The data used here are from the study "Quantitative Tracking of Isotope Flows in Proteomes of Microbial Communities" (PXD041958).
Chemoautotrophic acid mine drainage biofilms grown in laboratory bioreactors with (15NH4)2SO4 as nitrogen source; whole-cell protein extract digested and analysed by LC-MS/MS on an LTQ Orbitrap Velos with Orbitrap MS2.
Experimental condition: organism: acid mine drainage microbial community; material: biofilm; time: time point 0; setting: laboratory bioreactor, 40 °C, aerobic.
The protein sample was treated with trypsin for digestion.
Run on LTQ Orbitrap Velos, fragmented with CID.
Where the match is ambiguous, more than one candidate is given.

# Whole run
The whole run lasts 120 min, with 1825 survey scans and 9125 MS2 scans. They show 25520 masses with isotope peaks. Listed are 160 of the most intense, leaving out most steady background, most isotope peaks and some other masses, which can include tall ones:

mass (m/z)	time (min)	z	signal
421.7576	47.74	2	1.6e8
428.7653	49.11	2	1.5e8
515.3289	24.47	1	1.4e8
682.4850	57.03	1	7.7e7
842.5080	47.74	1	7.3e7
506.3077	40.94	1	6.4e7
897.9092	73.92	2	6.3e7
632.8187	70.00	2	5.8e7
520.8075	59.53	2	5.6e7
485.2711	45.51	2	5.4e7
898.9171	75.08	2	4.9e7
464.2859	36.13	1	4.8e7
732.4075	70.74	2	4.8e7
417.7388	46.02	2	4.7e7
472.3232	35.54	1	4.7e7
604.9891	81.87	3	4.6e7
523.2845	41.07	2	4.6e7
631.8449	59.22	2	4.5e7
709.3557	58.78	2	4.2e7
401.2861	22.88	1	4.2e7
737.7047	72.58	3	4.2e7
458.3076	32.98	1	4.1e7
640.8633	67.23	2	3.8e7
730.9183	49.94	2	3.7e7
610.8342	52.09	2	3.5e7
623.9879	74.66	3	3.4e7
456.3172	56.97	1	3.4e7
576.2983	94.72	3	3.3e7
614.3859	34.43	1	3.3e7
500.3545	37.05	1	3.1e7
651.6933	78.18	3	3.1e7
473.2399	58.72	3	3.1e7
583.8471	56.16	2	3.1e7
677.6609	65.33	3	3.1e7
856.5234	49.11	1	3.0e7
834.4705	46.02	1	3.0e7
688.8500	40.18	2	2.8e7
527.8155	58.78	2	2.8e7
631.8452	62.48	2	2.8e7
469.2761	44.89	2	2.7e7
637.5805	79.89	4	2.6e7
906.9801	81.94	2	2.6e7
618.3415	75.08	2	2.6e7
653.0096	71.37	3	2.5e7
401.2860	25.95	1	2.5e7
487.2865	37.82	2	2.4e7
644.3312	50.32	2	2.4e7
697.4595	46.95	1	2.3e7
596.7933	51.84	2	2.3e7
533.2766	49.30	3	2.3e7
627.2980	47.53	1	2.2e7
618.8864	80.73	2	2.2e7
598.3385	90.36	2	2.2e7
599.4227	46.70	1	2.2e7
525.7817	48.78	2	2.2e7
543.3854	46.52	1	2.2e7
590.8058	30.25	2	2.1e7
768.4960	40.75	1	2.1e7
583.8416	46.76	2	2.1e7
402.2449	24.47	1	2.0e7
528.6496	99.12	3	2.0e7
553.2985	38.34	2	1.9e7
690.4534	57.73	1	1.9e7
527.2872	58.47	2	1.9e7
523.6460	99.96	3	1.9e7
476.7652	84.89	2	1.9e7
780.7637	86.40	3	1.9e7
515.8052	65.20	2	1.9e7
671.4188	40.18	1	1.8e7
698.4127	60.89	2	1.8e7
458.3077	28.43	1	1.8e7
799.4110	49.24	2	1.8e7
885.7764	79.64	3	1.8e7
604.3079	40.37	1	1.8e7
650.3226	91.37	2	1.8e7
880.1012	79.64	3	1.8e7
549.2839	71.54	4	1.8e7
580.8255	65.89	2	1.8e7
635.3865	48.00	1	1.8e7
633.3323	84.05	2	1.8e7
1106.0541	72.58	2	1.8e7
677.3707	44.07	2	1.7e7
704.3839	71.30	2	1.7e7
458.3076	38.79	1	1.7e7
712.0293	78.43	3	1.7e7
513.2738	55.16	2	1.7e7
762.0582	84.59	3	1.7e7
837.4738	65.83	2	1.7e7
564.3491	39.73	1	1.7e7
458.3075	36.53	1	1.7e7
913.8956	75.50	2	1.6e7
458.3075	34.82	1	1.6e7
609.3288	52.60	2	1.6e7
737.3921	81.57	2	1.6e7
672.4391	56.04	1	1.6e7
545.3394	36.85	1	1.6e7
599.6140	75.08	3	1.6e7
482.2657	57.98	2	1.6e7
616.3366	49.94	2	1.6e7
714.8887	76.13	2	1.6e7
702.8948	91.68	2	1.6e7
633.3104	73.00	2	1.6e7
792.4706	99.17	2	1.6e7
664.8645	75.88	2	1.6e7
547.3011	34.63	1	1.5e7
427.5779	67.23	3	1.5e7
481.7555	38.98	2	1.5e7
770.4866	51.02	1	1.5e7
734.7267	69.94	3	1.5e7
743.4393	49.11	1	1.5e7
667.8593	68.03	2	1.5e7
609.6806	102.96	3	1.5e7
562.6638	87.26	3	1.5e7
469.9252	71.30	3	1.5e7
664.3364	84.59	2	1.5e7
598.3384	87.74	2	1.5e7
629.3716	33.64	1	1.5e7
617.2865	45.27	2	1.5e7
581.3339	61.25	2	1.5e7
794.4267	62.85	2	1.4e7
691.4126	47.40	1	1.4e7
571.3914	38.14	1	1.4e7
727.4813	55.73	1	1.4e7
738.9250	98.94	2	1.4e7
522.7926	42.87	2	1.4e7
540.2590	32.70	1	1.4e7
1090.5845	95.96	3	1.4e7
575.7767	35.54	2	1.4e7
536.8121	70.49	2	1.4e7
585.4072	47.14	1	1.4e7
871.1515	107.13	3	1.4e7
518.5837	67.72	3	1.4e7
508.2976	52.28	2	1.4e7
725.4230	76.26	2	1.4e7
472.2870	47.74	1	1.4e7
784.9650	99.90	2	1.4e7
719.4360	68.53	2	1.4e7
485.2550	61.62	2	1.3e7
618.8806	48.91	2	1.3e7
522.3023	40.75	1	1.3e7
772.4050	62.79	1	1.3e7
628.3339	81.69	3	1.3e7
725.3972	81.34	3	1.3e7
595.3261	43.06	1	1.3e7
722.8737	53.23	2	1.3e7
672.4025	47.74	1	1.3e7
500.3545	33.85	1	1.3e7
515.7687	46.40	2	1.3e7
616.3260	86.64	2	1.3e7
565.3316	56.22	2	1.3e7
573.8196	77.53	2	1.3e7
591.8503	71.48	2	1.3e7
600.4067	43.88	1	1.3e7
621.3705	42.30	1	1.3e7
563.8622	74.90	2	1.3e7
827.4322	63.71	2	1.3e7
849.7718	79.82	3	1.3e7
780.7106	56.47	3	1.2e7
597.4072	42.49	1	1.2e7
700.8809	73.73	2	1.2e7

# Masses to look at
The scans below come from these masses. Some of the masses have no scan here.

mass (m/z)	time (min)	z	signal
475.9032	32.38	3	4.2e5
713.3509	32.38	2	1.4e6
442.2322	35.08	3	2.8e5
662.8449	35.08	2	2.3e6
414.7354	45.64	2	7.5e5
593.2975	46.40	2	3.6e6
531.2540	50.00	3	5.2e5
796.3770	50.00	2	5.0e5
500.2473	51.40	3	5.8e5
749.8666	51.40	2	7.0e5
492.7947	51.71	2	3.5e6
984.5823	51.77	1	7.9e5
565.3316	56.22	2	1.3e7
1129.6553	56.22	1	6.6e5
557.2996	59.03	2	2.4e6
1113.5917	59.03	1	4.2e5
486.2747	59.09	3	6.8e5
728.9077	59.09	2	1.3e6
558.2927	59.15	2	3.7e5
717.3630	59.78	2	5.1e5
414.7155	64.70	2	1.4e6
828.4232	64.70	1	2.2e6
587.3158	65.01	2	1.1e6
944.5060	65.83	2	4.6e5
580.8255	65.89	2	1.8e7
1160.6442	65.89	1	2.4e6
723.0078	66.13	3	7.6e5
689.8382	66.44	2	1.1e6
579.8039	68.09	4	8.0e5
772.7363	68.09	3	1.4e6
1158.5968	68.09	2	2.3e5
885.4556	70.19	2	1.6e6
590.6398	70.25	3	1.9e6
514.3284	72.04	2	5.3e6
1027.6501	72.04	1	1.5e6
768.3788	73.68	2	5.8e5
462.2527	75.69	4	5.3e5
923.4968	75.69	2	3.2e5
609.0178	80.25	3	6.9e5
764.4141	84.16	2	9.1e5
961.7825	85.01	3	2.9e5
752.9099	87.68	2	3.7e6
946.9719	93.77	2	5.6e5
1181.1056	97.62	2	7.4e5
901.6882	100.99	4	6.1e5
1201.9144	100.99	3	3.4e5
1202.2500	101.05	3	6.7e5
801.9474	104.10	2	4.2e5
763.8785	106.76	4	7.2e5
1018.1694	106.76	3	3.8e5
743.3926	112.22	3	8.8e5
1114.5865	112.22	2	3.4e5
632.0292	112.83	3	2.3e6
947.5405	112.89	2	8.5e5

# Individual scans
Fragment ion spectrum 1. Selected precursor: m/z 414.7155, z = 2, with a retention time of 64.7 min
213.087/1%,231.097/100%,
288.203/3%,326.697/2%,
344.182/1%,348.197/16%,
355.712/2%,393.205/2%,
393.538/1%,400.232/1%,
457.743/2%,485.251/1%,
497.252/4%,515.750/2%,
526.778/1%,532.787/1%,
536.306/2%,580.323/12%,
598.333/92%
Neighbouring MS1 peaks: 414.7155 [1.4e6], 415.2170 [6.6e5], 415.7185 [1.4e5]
Peptide candidates:
#1 HFISLPD, probability 0.85
Explained peaks: y2-H2O (213.087) | y2 (231.097) | y3 (344.182) | b6^2 (348.197) | b4 (485.251) | b5-H2O (580.323) | b5 (598.333)

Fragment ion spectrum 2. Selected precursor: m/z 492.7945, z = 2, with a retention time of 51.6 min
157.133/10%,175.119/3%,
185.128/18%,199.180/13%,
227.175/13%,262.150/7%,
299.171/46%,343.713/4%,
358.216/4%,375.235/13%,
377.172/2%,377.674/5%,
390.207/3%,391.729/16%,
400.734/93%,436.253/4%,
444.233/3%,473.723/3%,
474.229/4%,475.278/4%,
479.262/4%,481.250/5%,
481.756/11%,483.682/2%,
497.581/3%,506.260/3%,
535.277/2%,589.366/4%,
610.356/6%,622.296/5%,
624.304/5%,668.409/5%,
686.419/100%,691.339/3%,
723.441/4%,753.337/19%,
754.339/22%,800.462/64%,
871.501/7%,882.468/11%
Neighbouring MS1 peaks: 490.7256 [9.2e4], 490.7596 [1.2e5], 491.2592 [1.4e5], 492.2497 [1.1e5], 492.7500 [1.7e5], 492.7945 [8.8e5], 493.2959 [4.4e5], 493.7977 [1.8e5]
Peptide candidates:
#1 IANPTILSR, probability 0.99
Explained peaks: a2 (157.133) | y1 (175.119) | b2 (185.128) | IL-CO internal (199.180) | IL internal (227.175) | y2 (262.150) | b3 (299.171) | y6^2 (343.713) | y3 (375.235) | y7-H2O^2 (391.729) | y7^2 (400.734) | y8^2 (436.253) | b5-H2O (479.262) | y5 (589.366) | b6 (610.356) | y6-H2O (668.409) | y6 (686.419) | b7 (723.441) | y7 (800.462) | y8 (871.501)

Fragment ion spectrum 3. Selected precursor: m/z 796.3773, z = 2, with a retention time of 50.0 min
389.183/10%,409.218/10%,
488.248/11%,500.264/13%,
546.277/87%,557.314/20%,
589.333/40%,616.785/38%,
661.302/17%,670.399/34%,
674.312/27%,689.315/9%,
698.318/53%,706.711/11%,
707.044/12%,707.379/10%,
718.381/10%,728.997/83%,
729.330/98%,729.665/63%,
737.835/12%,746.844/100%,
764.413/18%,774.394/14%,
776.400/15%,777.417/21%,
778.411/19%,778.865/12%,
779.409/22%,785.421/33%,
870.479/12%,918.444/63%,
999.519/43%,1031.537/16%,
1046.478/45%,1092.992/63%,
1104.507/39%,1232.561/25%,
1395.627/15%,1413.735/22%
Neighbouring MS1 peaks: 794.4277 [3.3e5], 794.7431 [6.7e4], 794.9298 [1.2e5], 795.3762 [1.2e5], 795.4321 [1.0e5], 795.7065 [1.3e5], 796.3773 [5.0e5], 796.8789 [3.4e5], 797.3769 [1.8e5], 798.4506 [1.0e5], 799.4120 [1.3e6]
Peptide candidates:
#1 VPYGAGEGSLDHAYR, probability 0.99
Explained peaks: PYGA internal (389.183) | y3 (409.218) | b5 (488.248) | y4 (546.277) | y12^2 (616.785) | y5 (661.302) | b7 (674.312) | y13-H2O^2 (689.315) | y13^2 (698.318) | y14-H2O^2 (737.835) | y14^2 (746.844) | y6 (774.394) | y8 (918.444) | b11 (1046.478) | y10 (1104.507) | y12 (1232.561) | y13 (1395.627)

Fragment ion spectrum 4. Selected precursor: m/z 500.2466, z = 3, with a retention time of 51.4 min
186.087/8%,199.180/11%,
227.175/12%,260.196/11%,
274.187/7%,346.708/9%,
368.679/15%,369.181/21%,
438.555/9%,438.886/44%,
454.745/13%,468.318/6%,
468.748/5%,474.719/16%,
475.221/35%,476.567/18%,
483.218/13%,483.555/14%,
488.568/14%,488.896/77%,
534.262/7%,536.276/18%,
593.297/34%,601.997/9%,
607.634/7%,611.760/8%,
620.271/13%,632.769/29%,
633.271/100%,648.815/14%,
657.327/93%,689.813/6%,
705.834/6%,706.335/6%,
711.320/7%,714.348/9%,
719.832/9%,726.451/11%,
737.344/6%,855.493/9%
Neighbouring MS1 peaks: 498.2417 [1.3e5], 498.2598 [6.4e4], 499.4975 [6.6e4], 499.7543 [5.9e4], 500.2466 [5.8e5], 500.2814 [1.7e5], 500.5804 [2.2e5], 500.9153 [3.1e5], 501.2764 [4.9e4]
Peptide candidates:
#1 ANQNYSEFRELK, probability 0.99
Explained peaks: b2 (186.087) | y2 (260.196) | y5^2 (346.708) | y10^3 (438.555) | y7^2 (454.745) | y11^3 (476.567) | y8^2 (536.276) | y9^2 (593.297) | b10-NH3^2 (611.760) | b10^2 (620.271) | y10-NH3^2 (648.815) | y10^2 (657.327) | y11-NH3^2 (705.834) | y11-NH3^2+i (706.335) | y11^2 (714.348)

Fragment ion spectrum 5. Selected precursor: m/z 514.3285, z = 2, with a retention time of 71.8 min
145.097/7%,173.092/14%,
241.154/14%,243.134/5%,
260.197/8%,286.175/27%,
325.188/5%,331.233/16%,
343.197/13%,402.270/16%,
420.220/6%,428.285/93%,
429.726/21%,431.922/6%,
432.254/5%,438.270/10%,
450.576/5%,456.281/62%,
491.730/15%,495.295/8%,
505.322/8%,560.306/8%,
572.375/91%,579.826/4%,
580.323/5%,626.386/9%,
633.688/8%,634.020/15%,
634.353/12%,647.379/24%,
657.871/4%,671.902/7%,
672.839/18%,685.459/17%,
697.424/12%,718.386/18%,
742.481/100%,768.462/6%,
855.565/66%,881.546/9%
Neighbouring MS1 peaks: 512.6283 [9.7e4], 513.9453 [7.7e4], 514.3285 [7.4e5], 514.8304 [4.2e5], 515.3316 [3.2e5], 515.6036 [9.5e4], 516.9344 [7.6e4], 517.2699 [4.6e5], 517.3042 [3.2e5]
Peptide candidates:
#1 TAIGIGIAALK, probability 0.99
Explained peaks: a2 (145.097) | b2 (173.092) | y2 (260.197) | b3 (286.175) | b4-H2O (325.188) | y3 (331.233) | b4 (343.197) | y4 (402.270) | y9^2 (428.285) | b5-H2O (438.270) | b5 (456.281) | b6-H2O (495.295) | p-H2O^2 (505.322) | y6 (572.375) | b7 (626.386) | y7 (685.459) | b8 (697.424) | y8 (742.481) | b9 (768.462) | y9 (855.565) | b10 (881.546)

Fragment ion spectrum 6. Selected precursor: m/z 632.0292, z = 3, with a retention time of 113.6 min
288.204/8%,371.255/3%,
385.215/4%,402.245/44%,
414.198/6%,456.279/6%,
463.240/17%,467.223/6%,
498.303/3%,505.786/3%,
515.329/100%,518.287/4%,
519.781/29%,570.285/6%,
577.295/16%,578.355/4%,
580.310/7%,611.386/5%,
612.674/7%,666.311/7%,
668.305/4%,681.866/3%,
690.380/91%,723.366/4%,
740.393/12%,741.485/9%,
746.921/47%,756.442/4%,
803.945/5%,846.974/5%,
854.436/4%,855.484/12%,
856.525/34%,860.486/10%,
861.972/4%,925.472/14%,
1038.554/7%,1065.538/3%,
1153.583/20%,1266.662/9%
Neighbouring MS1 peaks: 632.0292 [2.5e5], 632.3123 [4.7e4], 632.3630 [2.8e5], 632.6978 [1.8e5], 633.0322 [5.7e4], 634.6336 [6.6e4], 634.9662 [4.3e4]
Peptide candidates:
#1 ALAENAGINAIDILINLR, probability 0.99
Explained peaks: y2 (288.204) | y6^2 (371.255) | b4 (385.215) | y3 (402.245) | NAID internal (414.198) | y4-NH3 (498.303) | y4 (515.329) | b6 (570.285) | y5-NH3 (611.386) | b8-NH3 (723.366) | b8 (740.393) | y6 (741.485) | y14-NH3^2 (746.921) | y16-NH3^2 (846.974) | b9 (854.436) | y16^2 (855.484) | y7 (856.525) | b10 (925.472) | b11 (1038.554) | b12 (1153.583) | b13 (1266.662)

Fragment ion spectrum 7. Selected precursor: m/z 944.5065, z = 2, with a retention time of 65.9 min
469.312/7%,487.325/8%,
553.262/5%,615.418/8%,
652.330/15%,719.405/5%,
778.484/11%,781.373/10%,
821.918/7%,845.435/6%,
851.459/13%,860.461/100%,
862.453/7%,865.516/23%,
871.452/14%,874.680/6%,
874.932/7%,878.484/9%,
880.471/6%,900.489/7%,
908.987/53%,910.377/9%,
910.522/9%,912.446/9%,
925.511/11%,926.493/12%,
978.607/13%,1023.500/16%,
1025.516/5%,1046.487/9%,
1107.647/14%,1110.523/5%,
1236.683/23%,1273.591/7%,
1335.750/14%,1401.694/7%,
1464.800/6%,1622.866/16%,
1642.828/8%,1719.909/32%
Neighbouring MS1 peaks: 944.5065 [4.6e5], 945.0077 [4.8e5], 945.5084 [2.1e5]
Peptide candidates:
#1 APPGTEVEELSYKQIVK, probability 0.99
Explained peaks: y4-H2O (469.312) | y4 (487.325) | b6 (553.262) | y5 (615.418) | b7 (652.330) | y6 (778.484) | b8 (781.373) | b15^2 (821.918) | y15-H2O^2 (851.459) | y15^2 (860.461) | b16-H2O^2 (862.453) | y7 (865.516) | b16^2 (871.452) | y16^2 (908.987) | y8 (978.607) | b10 (1023.500) | y9 (1107.647) | b11 (1110.523) | y10 (1236.683) | b12 (1273.591) | y11 (1335.750) | b13 (1401.694) | y12 (1464.800) | y14 (1622.866) | b15 (1642.828) | y15 (1719.909)

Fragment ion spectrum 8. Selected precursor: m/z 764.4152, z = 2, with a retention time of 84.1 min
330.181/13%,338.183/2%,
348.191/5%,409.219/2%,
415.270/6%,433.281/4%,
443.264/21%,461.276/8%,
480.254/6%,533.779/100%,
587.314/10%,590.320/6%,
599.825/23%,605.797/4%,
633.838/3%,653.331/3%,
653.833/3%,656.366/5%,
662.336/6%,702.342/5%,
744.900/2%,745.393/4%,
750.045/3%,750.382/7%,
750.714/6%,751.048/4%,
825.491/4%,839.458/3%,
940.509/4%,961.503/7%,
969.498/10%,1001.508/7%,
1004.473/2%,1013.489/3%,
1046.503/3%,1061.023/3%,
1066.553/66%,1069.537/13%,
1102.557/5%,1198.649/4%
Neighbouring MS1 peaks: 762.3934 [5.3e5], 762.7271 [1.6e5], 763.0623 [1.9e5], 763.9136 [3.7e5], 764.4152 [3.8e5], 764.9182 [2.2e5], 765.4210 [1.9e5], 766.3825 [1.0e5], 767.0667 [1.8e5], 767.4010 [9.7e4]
Peptide candidates:
#1 IFSLPPGLDPESVR at M+1, probability 0.90
Explained peaks: b3-H2O (330.181) | b3 (348.191) | a4 (433.281) | b4-H2O (443.264) | b4 (461.276) | y10^2 (533.779) | y5 (587.314) | y11^2 (590.320) | y12^2 (633.838) | y6 (702.342) | b8 (825.491) | b9 (940.509) | y9 (969.498) | y10 (1066.553)

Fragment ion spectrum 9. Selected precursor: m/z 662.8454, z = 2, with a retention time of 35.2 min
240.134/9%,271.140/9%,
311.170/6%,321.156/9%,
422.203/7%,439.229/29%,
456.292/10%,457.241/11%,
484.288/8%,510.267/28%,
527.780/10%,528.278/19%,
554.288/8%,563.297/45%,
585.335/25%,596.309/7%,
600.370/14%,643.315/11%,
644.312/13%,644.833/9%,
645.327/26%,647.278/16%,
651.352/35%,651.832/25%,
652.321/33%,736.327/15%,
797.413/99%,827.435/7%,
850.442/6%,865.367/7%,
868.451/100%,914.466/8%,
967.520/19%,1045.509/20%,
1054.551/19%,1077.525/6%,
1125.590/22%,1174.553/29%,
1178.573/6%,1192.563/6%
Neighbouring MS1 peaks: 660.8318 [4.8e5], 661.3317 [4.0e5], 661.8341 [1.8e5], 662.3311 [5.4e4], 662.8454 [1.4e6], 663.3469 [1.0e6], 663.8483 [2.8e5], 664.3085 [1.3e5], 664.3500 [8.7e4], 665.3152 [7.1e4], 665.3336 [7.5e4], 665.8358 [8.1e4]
Peptide candidates:
#1 AQASVAPTDHSLK, probability 0.98
Explained peaks: b3 (271.140) | b5-H2O (439.229) | b5 (457.241) | y4 (484.288) | b6-H2O (510.267) | y10^2 (527.780) | b6 (528.278) | y11-H2O^2 (554.288) | y11^2 (563.297) | y7 (797.413) | y8-H2O (850.442) | y8 (868.451) | y9 (967.520) | y10 (1054.551) | y11 (1125.590) | b12 (1178.573)

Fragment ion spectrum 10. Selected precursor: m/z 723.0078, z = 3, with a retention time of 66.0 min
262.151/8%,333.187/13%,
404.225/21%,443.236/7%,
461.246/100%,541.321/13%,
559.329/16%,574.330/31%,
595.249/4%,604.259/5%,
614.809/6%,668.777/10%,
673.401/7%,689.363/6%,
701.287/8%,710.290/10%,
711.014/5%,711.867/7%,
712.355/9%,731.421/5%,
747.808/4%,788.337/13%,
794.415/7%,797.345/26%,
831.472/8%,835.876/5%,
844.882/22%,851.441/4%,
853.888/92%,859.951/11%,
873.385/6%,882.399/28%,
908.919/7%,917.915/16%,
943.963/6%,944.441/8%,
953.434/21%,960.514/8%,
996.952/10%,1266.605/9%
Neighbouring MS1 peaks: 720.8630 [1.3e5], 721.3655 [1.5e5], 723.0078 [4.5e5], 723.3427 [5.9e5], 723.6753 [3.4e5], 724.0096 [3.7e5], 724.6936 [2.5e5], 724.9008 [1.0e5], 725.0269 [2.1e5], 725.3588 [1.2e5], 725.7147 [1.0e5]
Peptide candidates:
#1 TRGSTPQ[Deamidated]MESMETGVLGAASR, probability 0.70
Explained peaks: y2 (262.151) | y3 (333.187) | y4 (404.225) | y5-H2O (443.236) | y5 (461.246) | y6 (574.330) | b11-H2O^2 (595.249) | b11^2 (604.259) | b12^2 (668.777) | y7 (673.401) | b13-H2O^2 (710.290) | b14^2 (747.808) | b15-H2O^2 (788.337) | b15^2 (797.345) | y9 (831.472) | b16-H2O^2 (844.882) | b16^2 (853.888) | b17-H2O^2 (873.385) | b17^2 (882.399) | b18-H2O^2 (908.919) | b18^2 (917.915) | b19-H2O^2 (944.441) | b19^2 (953.434) | y10 (960.514) | b20^2 (996.952)

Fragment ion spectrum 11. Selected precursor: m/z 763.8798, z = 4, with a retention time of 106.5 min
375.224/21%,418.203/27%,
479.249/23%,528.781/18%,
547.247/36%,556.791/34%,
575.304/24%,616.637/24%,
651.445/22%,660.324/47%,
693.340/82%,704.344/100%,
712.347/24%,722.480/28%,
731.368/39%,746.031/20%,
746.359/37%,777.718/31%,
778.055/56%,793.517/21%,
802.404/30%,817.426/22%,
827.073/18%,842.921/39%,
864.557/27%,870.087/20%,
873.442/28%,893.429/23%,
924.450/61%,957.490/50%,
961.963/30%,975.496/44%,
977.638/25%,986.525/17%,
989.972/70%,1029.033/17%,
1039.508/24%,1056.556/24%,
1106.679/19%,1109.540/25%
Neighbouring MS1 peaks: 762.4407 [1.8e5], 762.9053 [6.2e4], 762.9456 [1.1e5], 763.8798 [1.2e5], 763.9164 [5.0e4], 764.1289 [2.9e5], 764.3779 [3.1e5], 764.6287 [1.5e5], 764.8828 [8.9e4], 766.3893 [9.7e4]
Peptide candidates:
#1 GIVEGKYDHLPEQAFYMVGTIEEAVEK, probability 0.90
Explained peaks: y3 (375.224) | y9-H2O^2 (479.249) | y10-H2O^2 (528.781) | b10^2 (556.791) | y5 (575.304) | b16^3 (616.637) | b17^3 (660.324) | b18^3 (693.340) | y6 (704.344) | b19^3 (712.347) | b20^3 (746.031) | b20^3+i (746.359) | y7 (817.426) | b15^2 (842.921) | b24^3 (893.429) | b16^2 (924.450) | y9-H2O (957.490) | y17-H2O^2 (961.963) | y9 (975.496) | b17^2 (989.972) | b18^2 (1039.508) | y10-H2O (1056.556) | b20-H2O^2 (1109.540)

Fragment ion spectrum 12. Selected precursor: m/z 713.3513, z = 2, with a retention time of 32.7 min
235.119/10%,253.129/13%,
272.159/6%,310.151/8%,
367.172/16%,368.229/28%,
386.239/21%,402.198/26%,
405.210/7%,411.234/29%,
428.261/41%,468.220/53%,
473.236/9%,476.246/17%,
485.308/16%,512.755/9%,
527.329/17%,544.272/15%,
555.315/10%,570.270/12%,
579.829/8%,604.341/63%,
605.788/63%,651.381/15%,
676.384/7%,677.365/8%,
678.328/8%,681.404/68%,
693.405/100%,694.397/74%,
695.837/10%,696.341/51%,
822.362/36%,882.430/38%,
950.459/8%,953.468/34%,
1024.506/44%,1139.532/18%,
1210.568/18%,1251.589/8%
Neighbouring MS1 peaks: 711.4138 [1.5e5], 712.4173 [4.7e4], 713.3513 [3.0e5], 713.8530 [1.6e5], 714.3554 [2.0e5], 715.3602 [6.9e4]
Peptide candidates:
#1 SKADAAYDKATQ[Deamidated]R, probability 0.95
Explained peaks: b4 (402.198) | y3 (405.210) | b5 (473.236) | y4 (476.246) | y9^2 (512.755) | b6 (544.272) | y10^2 (570.270) | y5 (604.341) | y11^2 (605.788) | b8 (822.362) | y7 (882.430) | b9 (950.459) | y8 (953.468) | y9 (1024.506) | y10 (1139.532) | y11 (1210.568) | b12 (1251.589)

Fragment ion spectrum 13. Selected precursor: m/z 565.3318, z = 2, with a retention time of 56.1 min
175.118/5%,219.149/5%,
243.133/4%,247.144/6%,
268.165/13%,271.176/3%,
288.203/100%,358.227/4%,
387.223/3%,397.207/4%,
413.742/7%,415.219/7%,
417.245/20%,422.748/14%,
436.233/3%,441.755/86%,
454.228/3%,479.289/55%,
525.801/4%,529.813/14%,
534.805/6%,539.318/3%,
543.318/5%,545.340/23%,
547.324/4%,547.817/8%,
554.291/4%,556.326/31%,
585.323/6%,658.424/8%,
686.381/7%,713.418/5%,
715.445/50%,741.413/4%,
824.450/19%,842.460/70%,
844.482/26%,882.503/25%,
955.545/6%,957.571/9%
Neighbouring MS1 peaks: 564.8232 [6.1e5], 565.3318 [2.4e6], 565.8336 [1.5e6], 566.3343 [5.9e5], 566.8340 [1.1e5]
Peptide candidates:
#1 ATLEGLKQ[Deamidated]LR, probability 0.99
Explained peaks: y1 (175.118) | LE internal (243.133) | b3-H2O (268.165) | y2-NH3 (271.176) | y2 (288.203) | y6^2 (358.227) | a4 (387.223) | b4-H2O (397.207) | y7-H2O^2 (413.742) | b4 (415.219) | y3 (417.245) | y7^2 (422.748) | b5-H2O (454.228) | y8^2 (479.289) | y9^2 (529.813) | y4 (545.340) | p-H2O^2 (556.326) | b6 (585.323) | y5 (658.424) | b7 (713.418) | y6 (715.445) | b8-H2O (824.450) | b8 (842.460) | y7 (844.482) | b9 (955.545) | y8 (957.571)

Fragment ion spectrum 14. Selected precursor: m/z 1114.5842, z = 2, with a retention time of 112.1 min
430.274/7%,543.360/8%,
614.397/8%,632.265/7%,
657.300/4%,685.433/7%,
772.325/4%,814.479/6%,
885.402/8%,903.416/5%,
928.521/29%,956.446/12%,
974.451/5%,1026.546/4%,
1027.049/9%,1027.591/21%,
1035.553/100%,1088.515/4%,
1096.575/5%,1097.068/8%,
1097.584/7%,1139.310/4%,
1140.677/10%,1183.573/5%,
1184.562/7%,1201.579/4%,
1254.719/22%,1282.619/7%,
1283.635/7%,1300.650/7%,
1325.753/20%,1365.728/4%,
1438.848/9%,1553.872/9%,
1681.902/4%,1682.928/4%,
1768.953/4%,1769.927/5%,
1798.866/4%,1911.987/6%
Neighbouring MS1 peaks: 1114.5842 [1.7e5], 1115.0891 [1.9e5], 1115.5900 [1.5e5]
Peptide candidates:
#1 GTPGFSGADLANLVNEAALLAAR, probability 0.99
Explained peaks: y4 (430.274) | y5 (543.360) | y6 (614.397) | b8-H2O (657.300) | y7 (685.433) | b9-H2O (772.325) | y8 (814.479) | b10-H2O (885.402) | b10 (903.416) | y9 (928.521) | b11-H2O (956.446) | b11 (974.451) | y21-H2O^2 (1026.546) | y21-NH3^2 (1027.049) | y10 (1027.591) | y21^2 (1035.553) | b12 (1088.515) | y11 (1140.677) | b13-H2O (1183.573) | b13-NH3 (1184.562) | b13 (1201.579) | y12 (1254.719) | b14-H2O (1282.619) | b14-NH3 (1283.635) | b14 (1300.650) | y13 (1325.753) | y14 (1438.848) | y15 (1553.872) | y17 (1681.902) | y18 (1768.953) | b19 (1798.866) | b20 (1911.987)

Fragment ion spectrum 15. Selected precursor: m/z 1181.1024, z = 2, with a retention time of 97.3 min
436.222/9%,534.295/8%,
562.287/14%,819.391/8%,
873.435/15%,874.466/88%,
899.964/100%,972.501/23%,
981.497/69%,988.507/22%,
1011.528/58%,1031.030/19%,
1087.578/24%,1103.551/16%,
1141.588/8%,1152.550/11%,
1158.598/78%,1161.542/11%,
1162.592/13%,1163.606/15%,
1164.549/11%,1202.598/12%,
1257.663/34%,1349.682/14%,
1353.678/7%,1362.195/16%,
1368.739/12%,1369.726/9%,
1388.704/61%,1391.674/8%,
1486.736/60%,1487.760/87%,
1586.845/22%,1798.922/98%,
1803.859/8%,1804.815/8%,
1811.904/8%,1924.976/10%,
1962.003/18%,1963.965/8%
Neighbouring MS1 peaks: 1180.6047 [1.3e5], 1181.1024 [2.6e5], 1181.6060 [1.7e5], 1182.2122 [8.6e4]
Peptide candidates:
#1 GELVYPDVVMVFHPQ[Deamidated]VITMGK at M+1, probability 0.75
Explained peaks: y4 (436.222) | a5 (534.295) | b5 (562.287) | b8 (873.435) | y8 (874.466) | y16^2 (899.964) | b9 (972.501) | y17^2 (981.497) | y9 (1011.528) | y18^2 (1031.030) | y19^2 (1087.578) | b10 (1103.551) | y10 (1158.598) | y11 (1257.663) | b12 (1349.682) | y12 (1388.704) | b13 (1486.736) | y13 (1487.760) | y14 (1586.845) | y16 (1798.922) | b16 (1811.904) | b17 (1924.976)

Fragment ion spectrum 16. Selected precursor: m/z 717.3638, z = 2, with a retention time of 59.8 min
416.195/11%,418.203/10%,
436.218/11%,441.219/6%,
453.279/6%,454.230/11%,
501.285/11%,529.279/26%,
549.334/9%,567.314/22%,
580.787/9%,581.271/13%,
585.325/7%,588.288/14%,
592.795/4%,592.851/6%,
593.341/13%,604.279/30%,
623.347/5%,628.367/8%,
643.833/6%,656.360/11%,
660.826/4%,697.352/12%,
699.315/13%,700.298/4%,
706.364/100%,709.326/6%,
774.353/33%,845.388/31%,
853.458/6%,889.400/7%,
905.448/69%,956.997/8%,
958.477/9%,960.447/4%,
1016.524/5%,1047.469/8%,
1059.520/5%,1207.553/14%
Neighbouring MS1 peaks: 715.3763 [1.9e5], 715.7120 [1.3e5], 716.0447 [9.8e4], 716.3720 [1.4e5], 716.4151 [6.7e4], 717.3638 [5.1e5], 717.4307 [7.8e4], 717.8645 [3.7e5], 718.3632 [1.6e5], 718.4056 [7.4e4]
Peptide candidates:
#1 IIGGGMPVGAYGGRE, probability 0.99
Explained peaks: y4 (418.203) | a6 (501.285) | b6 (529.279) | y5 (581.271) | y13^2 (604.279) | b14^2 (643.833) | y14^2 (660.826) | y7 (709.326) | b10 (853.458) | y9 (905.448) | b11 (1016.524) | y13 (1207.553)

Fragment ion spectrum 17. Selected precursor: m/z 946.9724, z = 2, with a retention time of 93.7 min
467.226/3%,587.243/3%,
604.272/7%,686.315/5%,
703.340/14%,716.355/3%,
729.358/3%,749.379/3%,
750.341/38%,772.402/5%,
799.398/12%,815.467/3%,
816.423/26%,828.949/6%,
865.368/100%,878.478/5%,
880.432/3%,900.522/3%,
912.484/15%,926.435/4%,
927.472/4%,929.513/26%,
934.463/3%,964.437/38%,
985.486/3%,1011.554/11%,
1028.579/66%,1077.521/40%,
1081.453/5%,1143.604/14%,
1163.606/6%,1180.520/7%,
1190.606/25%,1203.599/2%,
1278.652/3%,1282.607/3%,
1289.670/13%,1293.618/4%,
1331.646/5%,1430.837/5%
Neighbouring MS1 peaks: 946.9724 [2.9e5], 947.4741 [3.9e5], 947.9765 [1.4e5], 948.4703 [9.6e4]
Peptide candidates:
#1 NFQDVVILVDPADYER, probability 0.90
Explained peaks: y3 (467.226) | b5-NH3 (587.243) | b5 (604.272) | b6-NH3 (686.315) | b6 (703.340) | y6 (750.341) | b7-NH3 (799.398) | b7 (816.423) | y7 (865.368) | b8-NH3 (912.484) | b8 (929.513) | y8 (964.437) | b9-NH3 (1011.554) | b9 (1028.579) | y9 (1077.521) | b10 (1143.604) | y10 (1190.606) | y11 (1289.670)

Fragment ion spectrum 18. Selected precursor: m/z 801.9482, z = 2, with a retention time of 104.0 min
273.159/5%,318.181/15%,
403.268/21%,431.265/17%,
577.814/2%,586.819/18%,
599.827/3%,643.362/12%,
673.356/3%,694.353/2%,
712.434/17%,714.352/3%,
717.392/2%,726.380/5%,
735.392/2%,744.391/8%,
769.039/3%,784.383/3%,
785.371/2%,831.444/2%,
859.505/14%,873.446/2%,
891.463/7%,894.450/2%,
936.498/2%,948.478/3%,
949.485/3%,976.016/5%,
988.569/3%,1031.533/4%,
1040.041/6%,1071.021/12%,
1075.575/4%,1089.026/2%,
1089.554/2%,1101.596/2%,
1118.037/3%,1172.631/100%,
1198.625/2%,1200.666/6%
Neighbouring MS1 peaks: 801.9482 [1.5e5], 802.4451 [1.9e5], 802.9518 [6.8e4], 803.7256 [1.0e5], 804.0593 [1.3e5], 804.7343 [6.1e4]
Peptide candidates:
#1 LGFLPSEFPLVLDR, probability 0.99
Explained peaks: b3 (318.181) | a4 (403.268) | b4 (431.265) | y10-H2O^2 (577.814) | y10^2 (586.819) | y11^2 (643.362) | y6 (712.434) | b7-H2O (726.380) | b7 (744.391) | y7 (859.505) | b8-H2O (873.446) | b8 (891.463) | y9 (1075.575) | b10 (1101.596) | y10 (1172.631) | b11 (1200.666)

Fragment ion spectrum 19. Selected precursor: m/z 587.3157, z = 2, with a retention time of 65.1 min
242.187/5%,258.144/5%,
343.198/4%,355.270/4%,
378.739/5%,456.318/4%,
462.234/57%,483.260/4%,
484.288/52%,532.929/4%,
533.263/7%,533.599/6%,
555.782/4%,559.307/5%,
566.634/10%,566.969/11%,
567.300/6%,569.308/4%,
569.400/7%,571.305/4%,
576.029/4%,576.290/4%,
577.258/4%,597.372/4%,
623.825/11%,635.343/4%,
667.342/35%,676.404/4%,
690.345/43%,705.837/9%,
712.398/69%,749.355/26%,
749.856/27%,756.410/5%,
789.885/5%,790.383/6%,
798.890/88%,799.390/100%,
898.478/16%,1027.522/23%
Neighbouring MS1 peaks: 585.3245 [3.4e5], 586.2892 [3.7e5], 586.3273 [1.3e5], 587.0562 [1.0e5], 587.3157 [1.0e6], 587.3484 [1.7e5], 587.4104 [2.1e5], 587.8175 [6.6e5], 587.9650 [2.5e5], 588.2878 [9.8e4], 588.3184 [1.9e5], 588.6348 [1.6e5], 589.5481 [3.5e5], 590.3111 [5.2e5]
Peptide candidates:
#1 RLVDIDWEK, probability 0.99
Explained peaks: y2-H2O (258.144) | y3 (462.234) | b4 (484.288) | y4 (577.258) | b5 (597.372) | y5 (690.345) | b6 (712.398) | b7 (898.478) | b8 (1027.522)

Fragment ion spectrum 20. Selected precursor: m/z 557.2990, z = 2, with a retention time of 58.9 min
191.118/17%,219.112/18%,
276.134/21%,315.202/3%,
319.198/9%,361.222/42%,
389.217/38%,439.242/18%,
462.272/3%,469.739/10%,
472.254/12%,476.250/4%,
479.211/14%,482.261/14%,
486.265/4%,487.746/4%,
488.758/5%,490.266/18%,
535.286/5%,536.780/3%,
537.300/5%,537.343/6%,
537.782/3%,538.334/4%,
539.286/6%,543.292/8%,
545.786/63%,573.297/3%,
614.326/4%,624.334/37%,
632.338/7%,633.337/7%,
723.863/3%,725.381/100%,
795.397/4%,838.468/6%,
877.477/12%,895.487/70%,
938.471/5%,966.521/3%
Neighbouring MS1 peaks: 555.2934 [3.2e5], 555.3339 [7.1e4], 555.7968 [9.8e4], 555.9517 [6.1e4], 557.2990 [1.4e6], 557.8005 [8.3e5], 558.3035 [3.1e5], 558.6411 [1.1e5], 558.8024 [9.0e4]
Peptide candidates:
#1 FAGLTAAYTAK, probability 0.99
Explained peaks: a2 (191.118) | b2 (219.112) | b3 (276.134) | y3 (319.198) | a4 (361.222) | b4 (389.217) | y9-H2O^2 (439.242) | a5 (462.272) | b5-H2O (472.254) | y4 (482.261) | b5 (490.266) | y5-H2O (535.286) | b6-H2O (543.292) | b7-H2O (614.326) | y6 (624.334) | b7 (632.338) | y7 (725.381) | b8 (795.397) | y8 (838.468) | y9-H2O (877.477) | y9 (895.487) | y10 (966.521)

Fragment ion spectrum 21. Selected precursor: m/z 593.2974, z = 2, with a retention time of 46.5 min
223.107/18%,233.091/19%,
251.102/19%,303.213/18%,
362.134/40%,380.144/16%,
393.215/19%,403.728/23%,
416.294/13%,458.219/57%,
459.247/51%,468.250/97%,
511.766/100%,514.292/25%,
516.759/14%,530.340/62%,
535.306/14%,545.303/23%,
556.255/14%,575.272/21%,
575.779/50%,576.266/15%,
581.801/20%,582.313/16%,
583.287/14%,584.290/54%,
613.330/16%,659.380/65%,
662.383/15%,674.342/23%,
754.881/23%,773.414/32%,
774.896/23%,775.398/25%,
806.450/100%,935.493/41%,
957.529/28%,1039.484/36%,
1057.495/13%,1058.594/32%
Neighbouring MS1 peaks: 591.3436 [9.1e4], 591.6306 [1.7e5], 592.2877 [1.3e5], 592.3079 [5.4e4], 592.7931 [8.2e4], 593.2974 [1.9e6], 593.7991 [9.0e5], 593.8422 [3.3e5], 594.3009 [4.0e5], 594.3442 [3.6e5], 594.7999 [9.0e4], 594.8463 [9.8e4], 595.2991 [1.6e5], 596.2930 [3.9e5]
Peptide candidates:
#1 YSEFENLRK, probability 0.99
Explained peaks: a2 (223.107) | b2-H2O (233.091) | b2 (251.102) | y2 (303.213) | b3-H2O (362.134) | b3 (380.144) | y6^2 (403.728) | y3 (416.294) | y7-H2O^2 (459.247) | y7^2 (468.250) | y8^2 (511.766) | y4 (530.340) | p-H2O^2 (584.290) | y5 (659.380) | y6 (806.450) | y7 (935.493) | b8 (1039.484)

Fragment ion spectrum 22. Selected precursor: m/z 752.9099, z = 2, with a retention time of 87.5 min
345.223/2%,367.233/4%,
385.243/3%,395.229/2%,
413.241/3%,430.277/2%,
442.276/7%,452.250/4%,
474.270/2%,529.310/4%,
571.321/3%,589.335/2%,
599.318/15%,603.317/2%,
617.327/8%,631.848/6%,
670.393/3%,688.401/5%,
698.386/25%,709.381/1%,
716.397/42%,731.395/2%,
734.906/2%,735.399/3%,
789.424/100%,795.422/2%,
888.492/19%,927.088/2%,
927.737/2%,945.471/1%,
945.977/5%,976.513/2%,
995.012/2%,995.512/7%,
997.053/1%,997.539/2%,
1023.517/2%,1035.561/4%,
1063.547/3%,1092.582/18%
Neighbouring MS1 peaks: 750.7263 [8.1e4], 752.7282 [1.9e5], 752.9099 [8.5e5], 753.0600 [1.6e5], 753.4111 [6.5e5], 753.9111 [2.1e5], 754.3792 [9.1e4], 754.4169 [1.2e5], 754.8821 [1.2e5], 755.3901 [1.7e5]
Peptide candidates:
#1 Q[Deamidated]LGIGFVPYSPLGR, probability 0.99
Explained peaks: y3 (345.223) | a4 (385.243) | b4-H2O (395.229) | b4 (413.241) | y4 (442.276) | b5-H2O (452.250) | y5 (529.310) | a6 (589.335) | b6-H2O (599.318) | b6 (617.327) | y12^2 (631.848) | a7 (688.401) | b7-H2O (698.386) | b7 (716.397) | y7 (789.424) | y8 (888.492) | b9 (976.513) | y9 (1035.561) | b10 (1063.547) | y10 (1092.582)

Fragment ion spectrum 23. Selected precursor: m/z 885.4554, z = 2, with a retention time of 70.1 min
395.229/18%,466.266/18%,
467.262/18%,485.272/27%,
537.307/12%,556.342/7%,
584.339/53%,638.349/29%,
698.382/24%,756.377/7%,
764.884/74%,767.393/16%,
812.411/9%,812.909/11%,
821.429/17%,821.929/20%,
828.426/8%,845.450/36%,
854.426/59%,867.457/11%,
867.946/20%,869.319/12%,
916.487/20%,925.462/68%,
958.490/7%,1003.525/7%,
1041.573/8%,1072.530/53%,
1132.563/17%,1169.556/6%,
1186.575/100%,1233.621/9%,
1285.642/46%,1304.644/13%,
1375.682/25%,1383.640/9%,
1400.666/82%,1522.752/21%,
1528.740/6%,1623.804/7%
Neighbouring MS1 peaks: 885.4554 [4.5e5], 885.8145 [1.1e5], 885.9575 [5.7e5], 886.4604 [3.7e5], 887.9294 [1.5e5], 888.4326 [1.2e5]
Peptide candidates:
#1 AGIKDVNFASETAAFTK, probability 0.99
Explained peaks: y3 (395.229) | y4 (466.266) | b5-H2O (467.262) | b5 (485.272) | y5 (537.307) | a6 (556.342) | b6 (584.339) | y6 (638.349) | b7 (698.382) | y14-NH3^2 (756.377) | y14^2 (764.884) | y7 (767.393) | b16^2 (812.411) | y15-NH3^2 (812.909) | y15^2 (821.429) | y15^2+i (821.929) | b8-NH3 (828.426) | b8 (845.450) | y8 (854.426) | b9 (916.487) | y9 (925.462) | b10 (1003.525) | y10 (1072.530) | b11 (1132.563) | y11-NH3 (1169.556) | y11 (1186.575) | b12 (1233.621) | y12 (1285.642) | b13 (1304.644) | b14 (1375.682) | y13-NH3 (1383.640) | y13 (1400.666) | b15 (1522.752) | b16 (1623.804)

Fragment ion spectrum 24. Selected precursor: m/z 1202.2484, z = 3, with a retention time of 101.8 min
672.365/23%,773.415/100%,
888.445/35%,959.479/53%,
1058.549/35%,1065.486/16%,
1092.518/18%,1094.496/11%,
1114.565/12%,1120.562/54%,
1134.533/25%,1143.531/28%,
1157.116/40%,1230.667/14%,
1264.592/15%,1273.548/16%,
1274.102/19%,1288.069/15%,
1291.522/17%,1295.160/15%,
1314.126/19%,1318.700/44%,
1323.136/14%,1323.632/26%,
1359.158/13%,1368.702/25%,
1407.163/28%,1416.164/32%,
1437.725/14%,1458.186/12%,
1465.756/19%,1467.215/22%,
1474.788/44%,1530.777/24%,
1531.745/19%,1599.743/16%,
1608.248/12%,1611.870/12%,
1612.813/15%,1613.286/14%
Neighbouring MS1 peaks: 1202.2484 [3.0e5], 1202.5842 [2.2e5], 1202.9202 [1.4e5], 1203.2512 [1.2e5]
Peptide candidates:
#1 EDGSGVEGHFQ[Deamidated]FPGALTVYHGVLFVADTPADTIR at M+1, probability 0.90
Explained peaks: y6 (672.365) | y7 (773.415) | y8 (888.445) | y9 (959.479) | y10 (1058.549) | b20^2 (1065.486) | y32^3 (1120.562) | b22-H2O^2 (1134.533) | b22^2 (1143.531) | y22^2 (1157.116) | y23^2 (1230.667) | b24-H2O^2 (1264.592) | b12 (1291.522) | y24^2 (1295.160) | b25-H2O^2 (1314.126) | y12 (1318.700) | b25^2 (1323.136) | b25^2+i (1323.632) | y25^2 (1368.702) | b27-H2O^2 (1407.163) | b27^2 (1416.164) | b28-NH3^2 (1458.186) | y27^2 (1465.756) | y14 (1474.788) | b31-NH3^2 (1599.743) | b31^2 (1608.248) | y15 (1611.870)

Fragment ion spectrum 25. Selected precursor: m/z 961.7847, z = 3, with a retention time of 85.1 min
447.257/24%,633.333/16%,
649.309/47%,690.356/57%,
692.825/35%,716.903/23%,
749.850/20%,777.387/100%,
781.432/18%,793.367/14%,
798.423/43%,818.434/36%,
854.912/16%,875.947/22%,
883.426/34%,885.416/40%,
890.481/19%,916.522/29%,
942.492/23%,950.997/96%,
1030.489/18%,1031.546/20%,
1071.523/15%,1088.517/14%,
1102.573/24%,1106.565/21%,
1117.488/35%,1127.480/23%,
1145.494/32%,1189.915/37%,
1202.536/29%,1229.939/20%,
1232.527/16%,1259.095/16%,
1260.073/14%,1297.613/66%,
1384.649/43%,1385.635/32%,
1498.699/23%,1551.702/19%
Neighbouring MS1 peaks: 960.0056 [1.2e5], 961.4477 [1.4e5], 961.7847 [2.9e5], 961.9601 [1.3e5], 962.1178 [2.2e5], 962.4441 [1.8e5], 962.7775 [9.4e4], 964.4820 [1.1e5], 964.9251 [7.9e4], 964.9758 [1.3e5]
Peptide candidates:
#1 VEHLNDDFFGPNISPEDASPEHLFR at M+1, probability 0.90
Explained peaks: y11^2 (649.309) | y12^2 (692.825) | b13^2 (749.850) | b14^2 (793.367) | y6 (798.423) | y15^2 (854.912) | y16^2 (883.426) | y23^3 (885.416) | y18^2 (1030.489) | y9 (1071.523) | b9 (1117.488) | y21^2 (1202.536) | y22^2 (1259.095) | y11 (1297.613) | y12 (1384.649) | b13 (1498.699)

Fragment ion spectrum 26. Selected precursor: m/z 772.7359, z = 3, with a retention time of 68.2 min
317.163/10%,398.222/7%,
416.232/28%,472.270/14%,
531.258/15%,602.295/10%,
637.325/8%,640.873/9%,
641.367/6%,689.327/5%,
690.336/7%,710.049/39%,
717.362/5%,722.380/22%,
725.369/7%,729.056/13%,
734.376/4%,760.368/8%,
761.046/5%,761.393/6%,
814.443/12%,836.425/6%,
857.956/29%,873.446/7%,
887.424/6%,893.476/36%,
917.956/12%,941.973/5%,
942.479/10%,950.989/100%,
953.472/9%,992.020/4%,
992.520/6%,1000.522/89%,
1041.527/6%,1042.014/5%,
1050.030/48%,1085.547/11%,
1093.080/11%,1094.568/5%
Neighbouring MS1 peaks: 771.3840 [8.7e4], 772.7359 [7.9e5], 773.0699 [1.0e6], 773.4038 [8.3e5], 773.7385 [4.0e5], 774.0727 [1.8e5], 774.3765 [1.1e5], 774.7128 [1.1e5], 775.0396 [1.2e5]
Peptide candidates:
#1 MGKVDASALGIGGTDILNRNDAK, probability 0.99
Explained peaks: b3 (317.163) | b4-H2O (398.222) | b4 (416.232) | y8^2 (472.270) | b5 (531.258) | b6 (602.295) | y12^2 (637.325) | b7 (689.327) | y21^3 (710.049) | y6 (717.362) | y14^2 (722.380) | y22^3 (729.056) | b8 (760.368) | y16^2 (814.443) | y17^2 (857.956) | b9 (873.446) | y18^2 (893.476) | y19-NH3^2 (942.479) | y19^2 (950.989) | b20^2 (992.520) | y20^2 (1000.522) | y9-NH3 (1041.527) | b21^2 (1050.030) | b22^2 (1085.547) | y22^2 (1093.080)

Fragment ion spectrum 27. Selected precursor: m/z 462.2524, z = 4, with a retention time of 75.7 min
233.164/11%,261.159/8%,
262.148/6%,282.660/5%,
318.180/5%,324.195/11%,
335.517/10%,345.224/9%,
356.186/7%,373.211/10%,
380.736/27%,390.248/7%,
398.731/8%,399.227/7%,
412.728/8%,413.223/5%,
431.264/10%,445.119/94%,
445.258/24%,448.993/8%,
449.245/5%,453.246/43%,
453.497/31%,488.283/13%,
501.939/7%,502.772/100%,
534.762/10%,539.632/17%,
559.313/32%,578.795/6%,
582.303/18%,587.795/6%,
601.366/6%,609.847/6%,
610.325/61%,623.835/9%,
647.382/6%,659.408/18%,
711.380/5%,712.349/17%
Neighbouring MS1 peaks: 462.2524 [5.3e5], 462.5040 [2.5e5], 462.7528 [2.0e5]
Peptide candidates:
#1 QTLKEEIDEISGLKSR, probability 0.99
Explained peaks: y2 (262.148) | y6^2 (324.195) | y9^3 (335.517) | b6-H2O^2 (356.186) | y10^3 (373.211) | y7^2 (380.736) | y3 (390.248) | b7-H2O^2 (412.728) | b7-NH3^2 (413.223) | y8^2 (445.258) | y13^3 (501.939) | y9^2 (502.772) | b9-H2O^2 (534.762) | y14^3 (539.632) | y10^2 (559.313) | y11^2 (623.835) | y6 (647.382) | b6-NH3 (712.349)

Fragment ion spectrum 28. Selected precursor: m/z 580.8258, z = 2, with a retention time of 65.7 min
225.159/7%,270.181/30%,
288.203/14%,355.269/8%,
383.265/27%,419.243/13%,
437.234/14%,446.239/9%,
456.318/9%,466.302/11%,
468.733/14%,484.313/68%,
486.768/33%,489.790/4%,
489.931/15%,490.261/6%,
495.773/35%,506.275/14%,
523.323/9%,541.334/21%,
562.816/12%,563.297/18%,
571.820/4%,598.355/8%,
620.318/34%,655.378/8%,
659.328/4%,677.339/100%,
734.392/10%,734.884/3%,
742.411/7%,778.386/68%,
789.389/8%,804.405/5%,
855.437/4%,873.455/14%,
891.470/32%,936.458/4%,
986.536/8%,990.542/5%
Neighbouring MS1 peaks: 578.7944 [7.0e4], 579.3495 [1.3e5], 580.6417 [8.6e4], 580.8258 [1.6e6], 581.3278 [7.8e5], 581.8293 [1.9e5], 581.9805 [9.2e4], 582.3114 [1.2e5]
Peptide candidates:
#1 GIVLTGGGSMLR, probability 0.99
Explained peaks: b3 (270.181) | y2 (288.203) | a4 (355.269) | b4 (383.265) | y3 (419.243) | y9-H2O^2 (437.234) | y9^2 (446.239) | a5 (456.318) | b5-H2O (466.302) | b5 (484.313) | y10-H2O^2 (486.768) | y10^2 (495.773) | y4 (506.275) | b6-H2O (523.323) | b6 (541.334) | y5 (563.297) | p-H2O^2 (571.820) | b7 (598.355) | y6 (620.318) | b8 (655.378) | y7-H2O (659.328) | y7 (677.339) | b9 (742.411) | y8 (778.386) | b10-H2O (855.437) | b10 (873.455) | y9 (891.470) | b11 (986.536) | y10 (990.542)

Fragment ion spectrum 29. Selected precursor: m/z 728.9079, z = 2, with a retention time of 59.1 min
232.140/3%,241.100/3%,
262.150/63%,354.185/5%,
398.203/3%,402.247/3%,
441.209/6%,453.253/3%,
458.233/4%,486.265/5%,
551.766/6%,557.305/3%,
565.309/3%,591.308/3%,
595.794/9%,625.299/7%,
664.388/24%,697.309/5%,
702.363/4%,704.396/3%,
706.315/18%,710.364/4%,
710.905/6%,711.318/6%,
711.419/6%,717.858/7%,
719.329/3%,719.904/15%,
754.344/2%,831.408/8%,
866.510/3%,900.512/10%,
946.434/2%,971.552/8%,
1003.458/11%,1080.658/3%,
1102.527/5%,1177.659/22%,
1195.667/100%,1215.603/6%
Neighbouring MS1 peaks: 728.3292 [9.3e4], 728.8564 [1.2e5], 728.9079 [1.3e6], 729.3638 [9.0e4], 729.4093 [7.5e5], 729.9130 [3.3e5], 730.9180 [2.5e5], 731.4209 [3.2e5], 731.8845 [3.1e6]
Peptide candidates:
#1 ELSRAPVLTLDSR, probability 0.99
Explained peaks: y2 (262.150) | b4 (486.265) | b5 (557.305) | y5 (591.308) | y12^2 (664.388) | y6 (704.396) | p-H2O^2 (719.904) | b8 (866.510) | y8 (900.512) | y9 (971.552) | b11-H2O (1177.659) | b11 (1195.667)

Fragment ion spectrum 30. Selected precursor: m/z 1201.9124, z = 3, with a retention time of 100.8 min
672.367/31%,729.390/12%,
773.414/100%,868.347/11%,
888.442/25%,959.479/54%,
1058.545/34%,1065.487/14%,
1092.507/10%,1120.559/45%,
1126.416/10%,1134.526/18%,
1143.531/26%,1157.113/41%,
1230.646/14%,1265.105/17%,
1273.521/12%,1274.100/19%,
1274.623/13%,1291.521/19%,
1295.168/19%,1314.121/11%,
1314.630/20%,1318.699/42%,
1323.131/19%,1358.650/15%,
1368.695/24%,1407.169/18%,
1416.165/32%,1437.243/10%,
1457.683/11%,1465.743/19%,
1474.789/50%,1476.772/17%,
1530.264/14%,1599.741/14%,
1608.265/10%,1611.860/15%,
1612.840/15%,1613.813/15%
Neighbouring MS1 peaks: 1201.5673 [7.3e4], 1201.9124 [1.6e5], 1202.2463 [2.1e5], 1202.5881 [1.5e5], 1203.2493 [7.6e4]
Peptide candidates:
#1 EDGSGVEGHFQ[Deamidated]FPGALTVYHGVLFVADTPADTIR, probability 0.90
Explained peaks: y6 (672.367) | y14-NH3^2 (729.390) | y7 (773.414) | b9 (868.347) | y8 (888.442) | y9 (959.479) | y10 (1058.545) | b20^2 (1065.487) | y32^3 (1120.559) | b22-H2O^2 (1134.526) | b22^2 (1143.531) | y22^2 (1157.113) | y23^2 (1230.646) | b12-H2O (1273.521) | b12 (1291.521) | y24^2 (1295.168) | b25-H2O^2 (1314.121) | b25-NH3^2 (1314.630) | y12 (1318.699) | b25^2 (1323.131) | b26^2 (1358.650) | y25^2 (1368.695) | b27-H2O^2 (1407.169) | b27^2 (1416.165) | y26^2 (1437.243) | b28-H2O^2 (1457.683) | y27^2 (1465.743) | y14 (1474.789) | y28^2 (1530.264) | b31-NH3^2 (1599.741) | y15 (1611.860)

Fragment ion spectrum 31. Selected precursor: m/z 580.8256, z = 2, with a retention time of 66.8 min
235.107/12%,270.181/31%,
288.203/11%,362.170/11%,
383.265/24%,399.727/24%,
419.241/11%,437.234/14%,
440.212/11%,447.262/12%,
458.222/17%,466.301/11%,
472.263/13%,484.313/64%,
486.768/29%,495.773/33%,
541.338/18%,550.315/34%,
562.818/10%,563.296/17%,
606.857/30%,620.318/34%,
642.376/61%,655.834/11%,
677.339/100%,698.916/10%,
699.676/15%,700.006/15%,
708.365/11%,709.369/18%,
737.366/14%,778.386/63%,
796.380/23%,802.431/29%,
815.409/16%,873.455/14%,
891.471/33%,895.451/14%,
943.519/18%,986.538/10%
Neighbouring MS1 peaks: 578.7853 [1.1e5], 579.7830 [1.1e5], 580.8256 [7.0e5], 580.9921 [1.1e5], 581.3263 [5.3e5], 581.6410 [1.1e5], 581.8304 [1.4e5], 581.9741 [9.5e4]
The same precursor as scan 28. Shared peaks include that scan's y2, y3, y5, y6, y7, y8, y9 and y10^2.
Peptide candidates:
#1 GIVLTGGGSMLR, probability 0.99
Explained peaks: b3 (270.181) | y2 (288.203) | b4 (383.265) | y3 (419.241) | y9-H2O^2 (437.234) | b5-H2O (466.301) | b5 (484.313) | y10-H2O^2 (486.768) | y10^2 (495.773) | b6 (541.338) | y5 (563.296) | y6 (620.318) | y7 (677.339) | y8 (778.386) | b10 (873.455) | y9 (891.471) | b11 (986.538)

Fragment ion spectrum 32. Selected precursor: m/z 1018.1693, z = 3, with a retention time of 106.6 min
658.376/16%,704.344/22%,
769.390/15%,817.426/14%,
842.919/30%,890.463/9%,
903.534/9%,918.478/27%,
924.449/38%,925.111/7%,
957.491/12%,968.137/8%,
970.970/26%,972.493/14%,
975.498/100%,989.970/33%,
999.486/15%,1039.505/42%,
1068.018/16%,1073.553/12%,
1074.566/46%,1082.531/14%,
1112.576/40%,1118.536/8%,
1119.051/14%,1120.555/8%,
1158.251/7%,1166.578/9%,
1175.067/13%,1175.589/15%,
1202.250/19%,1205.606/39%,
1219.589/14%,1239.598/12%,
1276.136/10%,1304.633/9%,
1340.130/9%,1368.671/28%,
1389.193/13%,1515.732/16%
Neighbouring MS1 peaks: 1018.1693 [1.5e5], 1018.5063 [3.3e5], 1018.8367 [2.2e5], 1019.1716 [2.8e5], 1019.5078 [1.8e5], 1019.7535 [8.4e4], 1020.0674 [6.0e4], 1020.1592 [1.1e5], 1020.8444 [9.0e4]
The same neutral mass as scan 11, in a different charge state and at about the same time. The peaks in common include that scan's b15^2, b16^2, b17^2, b18^2, y6, y7 and y9.
Peptide candidates:
#1 GIVEGKYDHLPEQAFYMVGTIEEAVEK, probability 0.90
Explained peaks: y6 (704.344) | b14^2 (769.390) | y7 (817.426) | b15^2 (842.919) | y8 (918.478) | b16^2 (924.449) | y9-H2O (957.491) | y17^2 (970.970) | y9 (975.498) | b17^2 (989.970) | b9 (999.486) | b18^2 (1039.505) | b19^2 (1068.018) | y10 (1074.566) | b10 (1112.576) | b20^2 (1118.536) | b21-NH3^2 (1166.578) | y11 (1205.606) | b22^2 (1239.598) | y12 (1368.671) | y13 (1515.732)

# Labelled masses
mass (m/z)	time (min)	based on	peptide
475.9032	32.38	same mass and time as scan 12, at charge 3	SKADAAYDKATQ[Deamidated]R
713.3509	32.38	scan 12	SKADAAYDKATQ[Deamidated]R
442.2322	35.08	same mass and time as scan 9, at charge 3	AQASVAPTDHSLK
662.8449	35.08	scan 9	AQASVAPTDHSLK
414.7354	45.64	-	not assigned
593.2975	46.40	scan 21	YSEFENLRK
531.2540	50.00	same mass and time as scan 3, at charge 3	VPYGAGEGSLDHAYR
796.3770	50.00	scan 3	VPYGAGEGSLDHAYR
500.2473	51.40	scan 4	ANQNYSEFRELK
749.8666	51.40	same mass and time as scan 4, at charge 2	ANQNYSEFRELK
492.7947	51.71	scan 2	IANPTILSR
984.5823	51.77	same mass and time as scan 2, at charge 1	IANPTILSR
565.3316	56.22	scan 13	ATLEGLKQ[Deamidated]LR
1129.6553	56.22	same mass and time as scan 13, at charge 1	ATLEGLKQ[Deamidated]LR
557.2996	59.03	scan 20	FAGLTAAYTAK
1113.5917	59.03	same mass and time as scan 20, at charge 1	FAGLTAAYTAK
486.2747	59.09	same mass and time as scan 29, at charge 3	ELSRAPVLTLDSR
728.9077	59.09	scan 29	ELSRAPVLTLDSR
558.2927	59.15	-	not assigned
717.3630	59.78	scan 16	IIGGGMPVGAYGGRE
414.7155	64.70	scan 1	HFISLPD
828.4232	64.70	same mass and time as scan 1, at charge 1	HFISLPD
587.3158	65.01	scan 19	RLVDIDWEK
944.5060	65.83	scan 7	APPGTEVEELSYKQIVK
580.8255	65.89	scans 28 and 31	GIVLTGGGSMLR
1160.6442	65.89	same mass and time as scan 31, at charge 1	GIVLTGGGSMLR
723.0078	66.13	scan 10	TRGSTPQ[Deamidated]MESMETGVLGAASR (uncertain)
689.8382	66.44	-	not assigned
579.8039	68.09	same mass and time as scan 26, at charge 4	MGKVDASALGIGGTDILNRNDAK
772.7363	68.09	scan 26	MGKVDASALGIGGTDILNRNDAK
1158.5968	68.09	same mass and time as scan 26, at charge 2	MGKVDASALGIGGTDILNRNDAK
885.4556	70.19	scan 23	AGIKDVNFASETAAFTK
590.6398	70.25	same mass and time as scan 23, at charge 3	AGIKDVNFASETAAFTK
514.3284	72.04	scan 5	TAIGIGIAALK
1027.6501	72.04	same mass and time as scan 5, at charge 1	TAIGIGIAALK
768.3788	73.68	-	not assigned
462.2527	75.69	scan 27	QTLKEEIDEISGLKSR
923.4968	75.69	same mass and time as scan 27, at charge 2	QTLKEEIDEISGLKSR
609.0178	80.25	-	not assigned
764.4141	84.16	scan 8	IFSLPPGLDPESVR at M+1
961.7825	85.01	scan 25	VEHLNDDFFGPNISPEDASPEHLFR at M+1
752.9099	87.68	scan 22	Q[Deamidated]LGIGFVPYSPLGR
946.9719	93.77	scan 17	NFQDVVILVDPADYER
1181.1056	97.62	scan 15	GELVYPDVVMVFHPQ[Deamidated]VITMGK at M+1 (uncertain)
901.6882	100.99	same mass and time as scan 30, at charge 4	EDGSGVEGHFQ[Deamidated]FPGALTVYHGVLFVADTPADTIR
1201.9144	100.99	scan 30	EDGSGVEGHFQ[Deamidated]FPGALTVYHGVLFVADTPADTIR
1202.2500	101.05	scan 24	EDGSGVEGHFQ[Deamidated]FPGALTVYHGVLFVADTPADTIR at M+1
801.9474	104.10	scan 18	LGFLPSEFPLVLDR
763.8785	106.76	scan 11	GIVEGKYDHLPEQAFYMVGTIEEAVEK
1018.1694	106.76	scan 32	GIVEGKYDHLPEQAFYMVGTIEEAVEK
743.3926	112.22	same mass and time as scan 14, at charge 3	GTPGFSGADLANLVNEAALLAAR
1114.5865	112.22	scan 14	GTPGFSGADLANLVNEAALLAAR
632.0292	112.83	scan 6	ALAENAGINAIDILINLR
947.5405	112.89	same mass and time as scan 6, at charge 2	ALAENAGINAIDILINLR